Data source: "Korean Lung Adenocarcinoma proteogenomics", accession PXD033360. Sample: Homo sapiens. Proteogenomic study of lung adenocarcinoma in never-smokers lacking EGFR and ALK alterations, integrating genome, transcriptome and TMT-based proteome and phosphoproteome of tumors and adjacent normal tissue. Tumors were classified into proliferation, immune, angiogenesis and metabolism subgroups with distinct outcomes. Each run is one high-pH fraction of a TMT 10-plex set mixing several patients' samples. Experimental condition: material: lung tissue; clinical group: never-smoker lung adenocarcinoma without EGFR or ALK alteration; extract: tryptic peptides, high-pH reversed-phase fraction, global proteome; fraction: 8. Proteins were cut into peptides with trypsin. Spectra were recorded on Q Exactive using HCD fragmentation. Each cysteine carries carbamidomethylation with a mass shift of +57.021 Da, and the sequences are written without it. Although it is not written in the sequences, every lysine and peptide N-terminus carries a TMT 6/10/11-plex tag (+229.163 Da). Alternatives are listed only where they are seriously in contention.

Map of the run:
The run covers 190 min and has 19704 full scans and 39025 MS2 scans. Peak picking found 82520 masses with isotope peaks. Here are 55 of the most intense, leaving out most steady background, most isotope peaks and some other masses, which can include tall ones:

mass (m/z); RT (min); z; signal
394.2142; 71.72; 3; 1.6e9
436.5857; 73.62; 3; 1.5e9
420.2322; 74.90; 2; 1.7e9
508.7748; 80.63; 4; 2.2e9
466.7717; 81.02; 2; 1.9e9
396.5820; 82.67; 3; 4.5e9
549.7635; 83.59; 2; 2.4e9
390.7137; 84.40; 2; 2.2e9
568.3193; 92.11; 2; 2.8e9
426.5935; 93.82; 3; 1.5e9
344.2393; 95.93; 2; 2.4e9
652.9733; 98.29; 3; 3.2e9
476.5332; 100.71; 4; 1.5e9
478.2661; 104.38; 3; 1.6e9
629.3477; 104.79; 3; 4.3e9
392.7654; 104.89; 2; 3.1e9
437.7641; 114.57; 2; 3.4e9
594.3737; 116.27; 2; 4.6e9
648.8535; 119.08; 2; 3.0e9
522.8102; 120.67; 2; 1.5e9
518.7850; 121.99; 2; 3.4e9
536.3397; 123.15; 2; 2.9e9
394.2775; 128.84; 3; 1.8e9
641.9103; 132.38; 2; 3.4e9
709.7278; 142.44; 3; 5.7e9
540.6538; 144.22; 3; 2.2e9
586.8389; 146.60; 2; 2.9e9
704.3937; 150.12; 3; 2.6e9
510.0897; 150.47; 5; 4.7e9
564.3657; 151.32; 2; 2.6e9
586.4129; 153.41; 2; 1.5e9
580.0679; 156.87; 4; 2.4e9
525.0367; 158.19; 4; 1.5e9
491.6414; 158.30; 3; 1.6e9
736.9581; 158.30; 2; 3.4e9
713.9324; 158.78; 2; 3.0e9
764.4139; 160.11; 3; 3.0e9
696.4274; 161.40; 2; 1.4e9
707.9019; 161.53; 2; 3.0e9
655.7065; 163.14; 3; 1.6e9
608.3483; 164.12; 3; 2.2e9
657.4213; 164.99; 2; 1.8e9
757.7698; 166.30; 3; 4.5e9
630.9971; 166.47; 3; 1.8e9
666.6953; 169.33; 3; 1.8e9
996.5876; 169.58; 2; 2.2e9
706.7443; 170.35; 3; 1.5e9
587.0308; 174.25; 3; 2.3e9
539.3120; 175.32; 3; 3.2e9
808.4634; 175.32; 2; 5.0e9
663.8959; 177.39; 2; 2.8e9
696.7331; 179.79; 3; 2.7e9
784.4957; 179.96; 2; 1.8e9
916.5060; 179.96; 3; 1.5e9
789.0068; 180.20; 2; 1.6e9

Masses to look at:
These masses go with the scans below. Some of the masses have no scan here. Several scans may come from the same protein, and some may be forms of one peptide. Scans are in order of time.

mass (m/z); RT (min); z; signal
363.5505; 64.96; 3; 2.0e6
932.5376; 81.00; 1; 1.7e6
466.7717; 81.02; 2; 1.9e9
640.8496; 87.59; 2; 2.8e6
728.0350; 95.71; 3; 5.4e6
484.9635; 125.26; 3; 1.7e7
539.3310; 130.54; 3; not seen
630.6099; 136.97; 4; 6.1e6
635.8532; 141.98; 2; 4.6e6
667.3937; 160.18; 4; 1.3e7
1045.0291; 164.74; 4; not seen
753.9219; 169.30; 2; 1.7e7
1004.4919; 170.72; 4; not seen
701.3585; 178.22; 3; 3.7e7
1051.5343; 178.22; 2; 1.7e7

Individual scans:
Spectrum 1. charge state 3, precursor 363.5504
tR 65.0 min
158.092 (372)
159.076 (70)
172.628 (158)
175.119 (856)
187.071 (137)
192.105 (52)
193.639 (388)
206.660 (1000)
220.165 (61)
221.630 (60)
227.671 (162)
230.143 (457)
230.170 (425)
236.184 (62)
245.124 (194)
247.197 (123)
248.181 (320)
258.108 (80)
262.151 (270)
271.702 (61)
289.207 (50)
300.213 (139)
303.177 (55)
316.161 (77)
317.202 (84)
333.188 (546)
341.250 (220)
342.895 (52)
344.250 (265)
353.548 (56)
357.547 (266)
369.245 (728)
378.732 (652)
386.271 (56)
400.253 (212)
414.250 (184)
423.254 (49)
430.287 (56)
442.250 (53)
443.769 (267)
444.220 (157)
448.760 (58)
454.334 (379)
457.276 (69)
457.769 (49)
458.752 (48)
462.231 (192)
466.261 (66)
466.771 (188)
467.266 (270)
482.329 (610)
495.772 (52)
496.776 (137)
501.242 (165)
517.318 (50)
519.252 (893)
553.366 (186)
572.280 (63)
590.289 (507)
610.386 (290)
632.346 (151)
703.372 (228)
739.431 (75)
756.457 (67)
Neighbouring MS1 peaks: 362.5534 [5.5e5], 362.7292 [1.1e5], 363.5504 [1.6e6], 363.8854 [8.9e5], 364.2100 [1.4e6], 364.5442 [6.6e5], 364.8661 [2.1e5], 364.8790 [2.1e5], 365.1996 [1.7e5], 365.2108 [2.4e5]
Potential peptides: {"RIAGEASR": "very high, 99%"}
Fragment assignments:
- y1-NH3, 158.092
- internal AS, 159.076
- y1, 175.119
- internal GE, 187.071
- b1++, 193.639
- whole tag, 230.170
- y2-NH3, 245.124
- internal AGE, 258.108
- y2, 262.151
- y3-NH3, 316.161
- y3, 333.188
- precursor-H2O+++, 357.547
- b5++, 378.732
- b1, 386.271
- b6++, 414.250
- y4-H2O, 444.220
- b7-H2O++, 448.760
- b7++, 457.769
- y4, 462.231
- b2-NH3, 482.329
- y5-H2O, 501.242
- y5, 519.252
- b3-NH3, 553.366
- y6-H2O, 572.280
- y6, 590.289
- b4-NH3, 610.386
- y7, 703.372
- b5-NH3, 739.431
- b5, 756.457

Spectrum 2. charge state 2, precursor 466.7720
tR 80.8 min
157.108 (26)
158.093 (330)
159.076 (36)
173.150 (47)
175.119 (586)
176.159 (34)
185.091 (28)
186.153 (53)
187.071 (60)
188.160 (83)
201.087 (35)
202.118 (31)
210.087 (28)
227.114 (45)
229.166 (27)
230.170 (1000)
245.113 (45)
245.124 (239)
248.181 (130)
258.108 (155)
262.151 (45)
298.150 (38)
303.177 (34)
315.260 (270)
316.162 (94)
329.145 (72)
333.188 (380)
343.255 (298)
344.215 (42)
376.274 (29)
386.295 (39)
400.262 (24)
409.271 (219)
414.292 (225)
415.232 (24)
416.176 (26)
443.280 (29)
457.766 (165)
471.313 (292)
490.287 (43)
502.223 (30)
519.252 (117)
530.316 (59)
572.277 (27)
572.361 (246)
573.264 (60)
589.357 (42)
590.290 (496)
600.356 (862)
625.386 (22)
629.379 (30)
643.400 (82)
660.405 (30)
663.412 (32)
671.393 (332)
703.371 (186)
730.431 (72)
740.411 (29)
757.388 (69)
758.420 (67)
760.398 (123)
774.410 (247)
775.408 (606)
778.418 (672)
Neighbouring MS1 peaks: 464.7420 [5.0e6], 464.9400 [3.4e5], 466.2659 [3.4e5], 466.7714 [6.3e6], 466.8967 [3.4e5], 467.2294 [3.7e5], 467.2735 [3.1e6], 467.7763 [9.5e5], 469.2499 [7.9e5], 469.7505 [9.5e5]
Against scan 1, this peptide measures about 156.10 Da lighter. Recurring here: scan 1's y1, y2, y3, y5 and y6. Moved by the same mass: scan 1's b5 to 600.356 (b4 here).
Potential peptides: {"IAGEASR": "very high, 99%"}
Fragment assignments:
- y1-H2O, 157.108
- y1-NH3, 158.093
- internal AS, 159.076
- y1, 175.119
- internal GE, 187.071
- internal EA, 201.087
- whole tag, 230.170
- y2-NH3, 245.124
- internal AGE, 258.108
- y2, 262.151
- a1, 315.260
- y3-NH3, 316.162
- internal AGEA, 329.145
- y3, 333.188
- b1, 343.255
- a2, 386.295
- b2, 414.292
- precursor-H2O++, 457.766
- b3, 471.313
- y5-NH3, 502.223
- y5, 519.252
- y6-H2O, 572.277
- a4, 572.361
- y6-NH3, 573.264
- y6, 590.290
- b4, 600.356
- a5, 643.400
- b5, 671.393
- a6, 730.431
- b6-H2O, 740.411
- b6, 758.420

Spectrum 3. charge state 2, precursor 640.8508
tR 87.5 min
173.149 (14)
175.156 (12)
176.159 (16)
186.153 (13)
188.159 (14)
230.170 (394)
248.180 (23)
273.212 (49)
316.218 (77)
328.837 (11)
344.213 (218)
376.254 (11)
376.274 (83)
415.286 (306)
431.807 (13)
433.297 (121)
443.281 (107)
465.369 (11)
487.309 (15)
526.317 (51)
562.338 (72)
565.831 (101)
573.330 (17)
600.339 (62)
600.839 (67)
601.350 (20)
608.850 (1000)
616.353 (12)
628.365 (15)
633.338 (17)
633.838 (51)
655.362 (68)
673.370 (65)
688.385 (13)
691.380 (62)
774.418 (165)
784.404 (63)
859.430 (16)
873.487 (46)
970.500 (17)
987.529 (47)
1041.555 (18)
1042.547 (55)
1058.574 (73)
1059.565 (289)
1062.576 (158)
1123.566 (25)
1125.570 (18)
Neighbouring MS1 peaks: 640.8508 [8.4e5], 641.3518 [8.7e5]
Potential peptides: {"NVM(+15.99)EEGK": "very high, 99%"}
Fragment assignments:
- whole tag, 230.170
- a1, 316.218
- b1, 344.213
- y1, 376.274
- a2, 415.286
- y2, 433.297
- b2, 443.281
- b3-CH4SO, 526.317
- y3, 562.338
- precursor-CH4SO++, 608.850
- b4-CH4SO, 655.362
- y4-H2O, 673.370
- y4, 691.380
- y5-CH4SO, 774.418
- b5-CH4SO, 784.404
- y6-CH4SO, 873.487

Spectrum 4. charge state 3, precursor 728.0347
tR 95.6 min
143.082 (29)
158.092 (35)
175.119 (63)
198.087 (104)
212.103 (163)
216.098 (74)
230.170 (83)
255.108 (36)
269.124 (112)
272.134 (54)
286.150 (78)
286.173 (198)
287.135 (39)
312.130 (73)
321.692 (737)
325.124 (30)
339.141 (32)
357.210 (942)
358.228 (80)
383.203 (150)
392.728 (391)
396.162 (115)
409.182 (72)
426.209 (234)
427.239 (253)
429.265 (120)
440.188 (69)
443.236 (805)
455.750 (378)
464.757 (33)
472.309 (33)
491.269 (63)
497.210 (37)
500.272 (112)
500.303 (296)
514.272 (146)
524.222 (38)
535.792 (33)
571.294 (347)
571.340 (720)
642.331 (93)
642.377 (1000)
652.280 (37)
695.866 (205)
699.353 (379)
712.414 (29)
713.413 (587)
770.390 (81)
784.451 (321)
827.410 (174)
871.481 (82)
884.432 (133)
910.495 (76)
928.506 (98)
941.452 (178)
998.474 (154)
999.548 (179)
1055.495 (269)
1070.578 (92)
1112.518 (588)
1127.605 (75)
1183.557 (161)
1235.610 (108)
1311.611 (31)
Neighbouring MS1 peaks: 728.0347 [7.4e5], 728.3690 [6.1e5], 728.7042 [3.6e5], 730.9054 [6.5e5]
Potential peptides: {"GAAAAAAASGAAGGGGGGAGAGAPGGGR": "very high, 99%"}
Fragment assignments:
- internal AA, 143.082
- y1-NH3, 158.092
- y1, 175.119
- internal ASG-H2O, 198.087
- internal PGG, 212.103
- internal ASG, 216.098
- whole tag, 230.170
- internal PGGG, 269.124
- y3-NH3, 272.134
- y7++, 286.150
- internal AASG, 287.135
- b2, 358.228
- y5-NH3, 426.209
- b3, 429.265
- y5, 443.236
- a4, 472.309
- b4, 500.303
- y6, 514.272
- y7, 571.294
- b5, 571.340
- y8, 642.331
- b6, 642.377
- y9, 699.353
- b7, 713.413
- y10, 770.390
- b8, 784.451
- y11, 827.410
- b9, 871.481
- y12, 884.432
- b10-H2O, 910.495
- b10, 928.506
- y13, 941.452
- y14, 998.474
- b11, 999.548
- y15, 1055.495
- b12, 1070.578
- y16, 1112.518
- b13, 1127.605
- y17, 1183.557
- y19, 1311.611

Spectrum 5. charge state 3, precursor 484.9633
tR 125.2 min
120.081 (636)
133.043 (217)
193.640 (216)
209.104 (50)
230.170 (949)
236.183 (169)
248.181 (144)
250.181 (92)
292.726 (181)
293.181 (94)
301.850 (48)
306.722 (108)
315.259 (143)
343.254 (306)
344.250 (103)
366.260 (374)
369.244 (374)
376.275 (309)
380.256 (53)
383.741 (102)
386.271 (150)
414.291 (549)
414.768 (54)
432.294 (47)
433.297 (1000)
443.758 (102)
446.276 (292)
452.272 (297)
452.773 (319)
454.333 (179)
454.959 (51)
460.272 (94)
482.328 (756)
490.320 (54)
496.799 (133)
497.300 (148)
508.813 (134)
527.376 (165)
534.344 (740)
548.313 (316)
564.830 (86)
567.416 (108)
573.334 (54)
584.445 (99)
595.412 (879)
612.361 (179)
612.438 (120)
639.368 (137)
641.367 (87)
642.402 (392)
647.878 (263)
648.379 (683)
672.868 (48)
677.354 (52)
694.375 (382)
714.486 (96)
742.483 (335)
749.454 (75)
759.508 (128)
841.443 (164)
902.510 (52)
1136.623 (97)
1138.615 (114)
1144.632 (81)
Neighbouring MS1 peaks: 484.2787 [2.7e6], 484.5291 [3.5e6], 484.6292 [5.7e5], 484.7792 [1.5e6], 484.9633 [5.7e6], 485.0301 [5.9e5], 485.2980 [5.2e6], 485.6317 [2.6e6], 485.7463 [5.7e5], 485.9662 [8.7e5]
Potential peptides: {"RLLFCTGK": "high, 90%", "RLIFCTGK": "very low, 5%"}
Fragment assignments (top candidate):
- Imm-F, 120.081
- Imm-C(cam), 133.043
- b1++, 193.640
- whole tag, 230.170
- b2++, 250.181
- b3++, 306.722
- y1, 376.275
- b4++, 380.256
- b1, 386.271
- y2, 433.297
- b5++, 460.272
- b2-NH3, 482.328
- y3, 534.344
- a3, 584.445
- b3-NH3, 595.412
- b3, 612.438
- y4-NH3, 677.354
- y4, 694.375
- b4-NH3, 742.483
- b4, 759.508
- y5, 841.443
- b5-NH3, 902.510

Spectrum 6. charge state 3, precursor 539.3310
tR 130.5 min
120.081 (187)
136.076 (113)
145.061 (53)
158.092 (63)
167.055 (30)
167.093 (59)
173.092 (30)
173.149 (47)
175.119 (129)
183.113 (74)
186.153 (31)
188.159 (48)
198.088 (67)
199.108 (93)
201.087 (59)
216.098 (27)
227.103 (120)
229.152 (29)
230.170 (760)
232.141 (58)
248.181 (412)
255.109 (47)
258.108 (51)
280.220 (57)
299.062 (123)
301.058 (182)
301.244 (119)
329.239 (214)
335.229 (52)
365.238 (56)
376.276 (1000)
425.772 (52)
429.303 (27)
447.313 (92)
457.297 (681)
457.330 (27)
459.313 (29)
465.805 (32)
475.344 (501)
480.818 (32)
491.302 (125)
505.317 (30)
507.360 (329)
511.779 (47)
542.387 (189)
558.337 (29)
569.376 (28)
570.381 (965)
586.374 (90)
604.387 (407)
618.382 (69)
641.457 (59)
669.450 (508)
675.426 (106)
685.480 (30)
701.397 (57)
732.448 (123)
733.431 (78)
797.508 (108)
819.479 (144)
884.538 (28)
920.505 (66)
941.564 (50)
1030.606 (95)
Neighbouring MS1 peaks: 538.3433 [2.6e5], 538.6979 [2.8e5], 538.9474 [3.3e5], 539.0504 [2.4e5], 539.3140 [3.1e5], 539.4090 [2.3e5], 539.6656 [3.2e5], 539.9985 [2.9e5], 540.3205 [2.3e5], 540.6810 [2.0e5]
Potential peptides: {"VQLVQSGAEVK": "very high, 99%"}
Fragment assignments:
- internal SG, 145.061
- internal AE-CO, 173.092
- internal QS-H2O, 198.088
- internal AE, 201.087
- internal QS, 216.098
- whole tag, 230.170
- internal GAE, 258.108
- a1, 301.244
- b1, 329.239
- y1, 376.276
- a2, 429.303
- b2, 457.297
- y2, 475.344
- a3, 542.387
- b3, 570.381
- y3-H2O, 586.374
- y3, 604.387
- a4, 641.457
- b4, 669.450
- y4, 675.426
- y5, 732.448
- b5, 797.508
- y6, 819.479
- b6, 884.538
- b7, 941.564

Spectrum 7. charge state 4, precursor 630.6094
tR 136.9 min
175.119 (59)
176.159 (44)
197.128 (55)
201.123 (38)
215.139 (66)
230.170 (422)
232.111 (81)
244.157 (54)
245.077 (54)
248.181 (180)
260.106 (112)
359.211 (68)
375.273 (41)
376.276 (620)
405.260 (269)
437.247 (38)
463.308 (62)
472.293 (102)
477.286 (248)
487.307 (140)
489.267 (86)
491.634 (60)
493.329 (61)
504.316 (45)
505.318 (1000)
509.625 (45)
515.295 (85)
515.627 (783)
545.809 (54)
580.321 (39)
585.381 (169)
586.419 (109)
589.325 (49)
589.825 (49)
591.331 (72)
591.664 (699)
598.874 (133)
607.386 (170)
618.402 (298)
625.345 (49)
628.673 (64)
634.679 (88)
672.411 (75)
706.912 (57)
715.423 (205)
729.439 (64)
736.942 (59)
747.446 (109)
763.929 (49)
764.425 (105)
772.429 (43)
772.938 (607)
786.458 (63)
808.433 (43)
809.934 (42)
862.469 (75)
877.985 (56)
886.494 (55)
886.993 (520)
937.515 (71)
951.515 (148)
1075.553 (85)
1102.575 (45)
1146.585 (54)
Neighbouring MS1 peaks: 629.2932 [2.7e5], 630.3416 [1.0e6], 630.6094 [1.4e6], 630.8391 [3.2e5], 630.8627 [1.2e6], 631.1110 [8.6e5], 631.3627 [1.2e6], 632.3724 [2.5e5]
Potential peptides: {"KIERLDTDDLDEIEK": "very high, 99%"}
Fragment assignments:
- whole tag, 230.170
- y2-H2O++, 244.157
- internal DE, 245.077
- y1, 376.276
- b6+++, 405.260
- b8+++, 477.286
- y2-H2O, 487.307
- b4++, 493.329
- y2, 505.318
- b9+++, 515.627
- b11+++, 591.664
- b6-NH3++, 598.874
- b6++, 607.386
- y3, 618.402
- b12+++, 634.679
- b8-NH3++, 706.912
- b8++, 715.423
- y4-H2O, 729.439
- y4, 747.446
- b9-H2O++, 763.929
- b9-NH3++, 764.425
- b9++, 772.938
- y5, 862.469
- b11-H2O++, 877.985
- b11++, 886.993
- b12++, 951.515

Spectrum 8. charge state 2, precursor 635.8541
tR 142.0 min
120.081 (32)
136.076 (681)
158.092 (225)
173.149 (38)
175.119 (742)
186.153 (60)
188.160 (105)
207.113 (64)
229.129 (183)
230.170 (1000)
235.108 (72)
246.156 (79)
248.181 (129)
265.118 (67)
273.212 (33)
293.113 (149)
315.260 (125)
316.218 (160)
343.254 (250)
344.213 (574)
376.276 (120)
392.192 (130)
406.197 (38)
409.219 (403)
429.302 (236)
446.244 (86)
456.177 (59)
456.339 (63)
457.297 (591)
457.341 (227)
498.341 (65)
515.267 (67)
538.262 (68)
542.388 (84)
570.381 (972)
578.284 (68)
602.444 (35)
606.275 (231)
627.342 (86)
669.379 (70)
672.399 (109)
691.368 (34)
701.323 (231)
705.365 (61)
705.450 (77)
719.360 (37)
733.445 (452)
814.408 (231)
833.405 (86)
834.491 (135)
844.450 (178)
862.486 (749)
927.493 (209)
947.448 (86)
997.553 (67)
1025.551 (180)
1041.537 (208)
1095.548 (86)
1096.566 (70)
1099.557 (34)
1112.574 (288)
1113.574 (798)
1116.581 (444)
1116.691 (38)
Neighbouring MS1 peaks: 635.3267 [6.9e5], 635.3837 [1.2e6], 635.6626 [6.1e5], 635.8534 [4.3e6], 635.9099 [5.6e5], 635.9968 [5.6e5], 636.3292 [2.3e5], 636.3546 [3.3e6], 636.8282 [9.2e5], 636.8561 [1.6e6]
Potential peptides: {"NLLYEYAR": "very high, 99%"}
Fragment assignments:
- Imm-Y, 136.076
- y1-NH3, 158.092
- y1, 175.119
- internal YA-CO, 207.113
- y2-NH3, 229.129
- whole tag, 230.170
- internal YA, 235.108
- y2, 246.156
- internal YE-CO, 265.118
- internal YE, 293.113
- a1, 316.218
- b1, 344.213
- y3-NH3, 392.192
- internal LYE, 406.197
- y3, 409.219
- a2, 429.302
- internal YEY, 456.177
- b2, 457.297
- y4, 538.262
- a3, 542.388
- b3, 570.381
- precursor-NH3++, 627.342
- y5, 701.323
- a4, 705.450
- b4, 733.445
- y6, 814.408
- a5, 834.491
- b5, 862.486
- y7, 927.493
- a6, 997.553
- b6, 1025.551

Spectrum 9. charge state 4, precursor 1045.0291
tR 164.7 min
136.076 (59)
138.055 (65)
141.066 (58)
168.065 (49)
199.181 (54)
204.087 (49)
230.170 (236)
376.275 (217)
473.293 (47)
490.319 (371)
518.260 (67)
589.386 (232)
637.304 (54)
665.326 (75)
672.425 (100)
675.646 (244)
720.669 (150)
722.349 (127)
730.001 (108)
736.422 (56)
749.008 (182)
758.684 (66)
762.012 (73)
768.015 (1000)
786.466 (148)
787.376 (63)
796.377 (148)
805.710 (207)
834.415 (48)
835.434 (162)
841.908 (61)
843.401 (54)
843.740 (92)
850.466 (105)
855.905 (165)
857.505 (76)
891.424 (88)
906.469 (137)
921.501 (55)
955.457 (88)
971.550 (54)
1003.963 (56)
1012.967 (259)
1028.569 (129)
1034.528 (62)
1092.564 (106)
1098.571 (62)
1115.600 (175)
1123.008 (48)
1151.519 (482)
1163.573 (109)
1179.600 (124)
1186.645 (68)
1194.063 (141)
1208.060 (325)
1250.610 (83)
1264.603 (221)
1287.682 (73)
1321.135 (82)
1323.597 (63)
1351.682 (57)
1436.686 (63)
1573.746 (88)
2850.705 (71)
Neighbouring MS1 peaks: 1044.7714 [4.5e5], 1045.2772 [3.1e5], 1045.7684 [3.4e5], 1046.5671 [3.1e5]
Potential peptides: {"CQFGLAQECLHHAQDYGGLLLLATASGNANM(+15.99)VNK via the M+1 peak": "very high, 99%"}
Fragment assignments:
- Imm-Y, 136.076
- whole tag, 230.170
- y1, 376.275
- y2-NH3, 473.293
- y2, 490.319
- b2, 518.260
- y3, 589.386
- b14+++, 637.304
- b3, 665.326
- y4-CH4SO, 672.425
- b15+++, 675.646
- b4, 722.349
- b16+++, 730.001
- y4, 736.422
- b17+++, 749.008
- b18+++, 768.015
- y5-CH4SO, 786.466
- b11++, 787.376
- b19+++, 805.710
- b5, 835.434
- b20+++, 843.401
- b20+++ iso1, 843.740
- y5, 850.466
- b12++, 855.905
- y6-CH4SO, 857.505
- b13++, 891.424
- b6, 906.469
- y6, 921.501
- b14++, 955.457
- y7-CH4SO, 971.550
- b15-H2O++, 1003.963
- b15++, 1012.967
- y8-CH4SO, 1028.569
- b7, 1034.528
- y8, 1092.564
- y9-CH4SO, 1115.600
- b17++, 1123.008
- b18++, 1151.519
- b8, 1163.573
- y9, 1179.600
- b19++, 1208.060
- b20++, 1264.603
- y11-CH4SO, 1287.682
- b21++, 1321.135
- b9, 1323.597
- y11, 1351.682
- b10, 1436.686
- b11, 1573.746

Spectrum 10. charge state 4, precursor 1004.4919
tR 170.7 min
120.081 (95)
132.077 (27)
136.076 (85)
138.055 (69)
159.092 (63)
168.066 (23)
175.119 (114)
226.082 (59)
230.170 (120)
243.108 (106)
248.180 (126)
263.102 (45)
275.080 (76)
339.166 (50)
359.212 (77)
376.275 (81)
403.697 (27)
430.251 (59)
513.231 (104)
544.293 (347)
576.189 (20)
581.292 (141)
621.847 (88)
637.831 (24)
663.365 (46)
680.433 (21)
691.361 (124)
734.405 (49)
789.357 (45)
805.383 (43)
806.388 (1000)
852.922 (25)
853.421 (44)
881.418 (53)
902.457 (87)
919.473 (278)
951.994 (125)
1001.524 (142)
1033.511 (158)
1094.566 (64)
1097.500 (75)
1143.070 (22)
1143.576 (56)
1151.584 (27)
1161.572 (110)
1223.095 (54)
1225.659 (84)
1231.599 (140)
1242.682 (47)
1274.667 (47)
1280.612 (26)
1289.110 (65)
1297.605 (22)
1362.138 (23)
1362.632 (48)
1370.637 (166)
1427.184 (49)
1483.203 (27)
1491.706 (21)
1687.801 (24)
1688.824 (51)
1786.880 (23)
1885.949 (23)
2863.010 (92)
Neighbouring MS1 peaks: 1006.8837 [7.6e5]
Potential peptides: {"EANFDINQLYDCNWVVVNCSTPGNFFHVLRR via the M+1 peak": "very high, 99%"}
Fragment assignments:
- Imm-F, 120.081
- Imm-Y, 136.076
- Imm-W, 159.092
- y1, 175.119
- whole tag, 230.170
- internal NQ, 243.108
- internal FD, 263.102
- internal CN, 275.080
- b1, 359.212
- b2, 430.251
- b3, 544.293
- internal DCNW, 576.189
- y10++, 621.847
- y11-H2O++, 663.365
- y5, 680.433
- b4, 691.361
- b5-NH3, 789.357
- b5, 806.388
- y14++, 852.922
- y14++ iso1, 853.421
- y15++, 902.457
- b6, 919.473
- y16++, 951.994
- y17++, 1001.524
- b7, 1033.511
- y18++, 1094.566
- y19-NH3++, 1143.070
- y19-NH3++ iso1, 1143.576
- y19++, 1151.584
- b8, 1161.572
- y20-NH3++, 1223.095
- y10-NH3, 1225.659
- y20++, 1231.599
- y10, 1242.682
- b9, 1274.667
- b30+++, 1280.612
- y21++, 1289.110
- y22-NH3++, 1362.138
- y22-NH3++ iso1, 1362.632
- y22++, 1370.637
- y23++, 1427.184
- y14-NH3, 1687.801
- y15-NH3, 1786.880
- y16-NH3, 1885.949

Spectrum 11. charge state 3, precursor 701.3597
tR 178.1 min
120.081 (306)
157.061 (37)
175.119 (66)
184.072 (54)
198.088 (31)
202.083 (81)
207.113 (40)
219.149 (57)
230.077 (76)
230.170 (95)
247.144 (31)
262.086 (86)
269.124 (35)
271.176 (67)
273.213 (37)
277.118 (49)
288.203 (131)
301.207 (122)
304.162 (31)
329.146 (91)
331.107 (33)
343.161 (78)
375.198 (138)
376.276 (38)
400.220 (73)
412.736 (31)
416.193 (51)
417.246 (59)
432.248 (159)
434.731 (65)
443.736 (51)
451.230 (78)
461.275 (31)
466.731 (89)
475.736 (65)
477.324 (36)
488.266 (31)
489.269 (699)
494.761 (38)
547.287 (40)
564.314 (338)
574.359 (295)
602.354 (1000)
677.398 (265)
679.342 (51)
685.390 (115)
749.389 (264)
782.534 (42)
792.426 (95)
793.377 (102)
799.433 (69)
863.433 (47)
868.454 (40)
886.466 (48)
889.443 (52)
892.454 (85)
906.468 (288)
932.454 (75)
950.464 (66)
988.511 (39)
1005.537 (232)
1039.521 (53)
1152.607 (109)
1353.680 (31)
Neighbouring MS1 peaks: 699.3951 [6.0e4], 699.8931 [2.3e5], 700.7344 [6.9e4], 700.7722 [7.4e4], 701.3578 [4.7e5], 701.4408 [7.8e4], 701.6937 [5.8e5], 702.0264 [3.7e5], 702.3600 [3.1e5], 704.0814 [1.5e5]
Potential peptides: {"AMGIM(+15.99)NSFVNDIFERI": "very high, 99%"}
Fragment assignments:
- Imm-F, 120.081
- internal NS-H2O, 184.072
- internal NS, 202.083
- internal FV-CO, 219.149
- internal ND, 230.077
- whole tag, 230.170
- internal FV, 247.144
- internal M(+15.99)N, 262.086
- y2-NH3, 271.176
- a1, 273.213
- internal FE, 277.118
- y2, 288.203
- b1, 301.207
- internal VND, 329.146
- internal NDI, 343.161
- y3-NH3, 400.220
- y3, 417.246
- b2, 432.248
- a3, 461.275
- b3, 489.269
- y8-NH3++, 494.761
- y4-NH3, 547.287
- y4, 564.314
- a4, 574.359
- b4, 602.354
- y5, 677.398
- b5-CH4SO, 685.390
- b5, 749.389
- y6, 792.426
- b6-CH4SO, 799.433
- b6, 863.433
- b7-CH4SO, 886.466
- y7-NH3, 889.443
- y7, 906.468
- b7-H2O, 932.454
- b7, 950.464
- y8-NH3, 988.511
- y8, 1005.537
- y9, 1152.607
- y11, 1353.680

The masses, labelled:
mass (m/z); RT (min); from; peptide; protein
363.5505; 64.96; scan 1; RIAGEASR; H2BC11 (or a close relative)
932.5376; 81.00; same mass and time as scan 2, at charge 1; IAGEASR; H2BC11 (or a close relative)
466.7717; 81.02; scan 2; IAGEASR; H2BC11 (or a close relative)
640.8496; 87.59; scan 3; NVM(+15.99)EEGK; COPB2
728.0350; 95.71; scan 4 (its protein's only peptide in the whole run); GAAAAAAASGAAGGGGGGAGAGAPGGGR; INTS3 (rests on one peptide)
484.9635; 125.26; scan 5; RLLFCTGK; OGDH (or a close relative)
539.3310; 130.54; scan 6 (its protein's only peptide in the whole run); VQLVQSGAEVK; IGHV5-51 (or a close relative) (rests on one peptide)
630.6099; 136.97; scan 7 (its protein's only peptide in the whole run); KIERLDTDDLDEIEK; DDX19B (or a close relative) (rests on one peptide)
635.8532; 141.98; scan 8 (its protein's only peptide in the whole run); NLLYEYAR; SARS2 (rests on one peptide)
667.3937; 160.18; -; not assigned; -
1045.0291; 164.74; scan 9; CQFGLAQECLHHAQDYGGLLLLATASGNANM(+15.99)VNK via the M+1 peak; COPB2
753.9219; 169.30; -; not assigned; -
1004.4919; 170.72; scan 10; EANFDINQLYDCNWVVVNCSTPGNFFHVLRR via the M+1 peak; OGDH
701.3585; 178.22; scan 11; AMGIM(+15.99)NSFVNDIFERI; H2BC11 (or a close relative)
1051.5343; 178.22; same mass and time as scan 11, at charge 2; AMGIM(+15.99)NSFVNDIFERI; H2BC11 (or a close relative)

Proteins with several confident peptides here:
- Scans 1, 2 and 11: 3 peptides of Histone H2B type 1-J (H2BC11, P06899). These scans cover residues 59-80 of its 126 residues. Each could also come from a close relative.
- Scans 3 and 9: 2 peptides of Coatomer subunit beta' (COPB2, P35606). These scans cover residues 681-714 and 834-840 of its 906 residues.
- Scans 5 and 10: 2 peptides of 2-oxoglutarate dehydrogenase complex component E1 (OGDH, Q02218). These scans cover residues 814-844 and 900-907 of its 1023 residues. 1 of the peptides could also come from a close relative.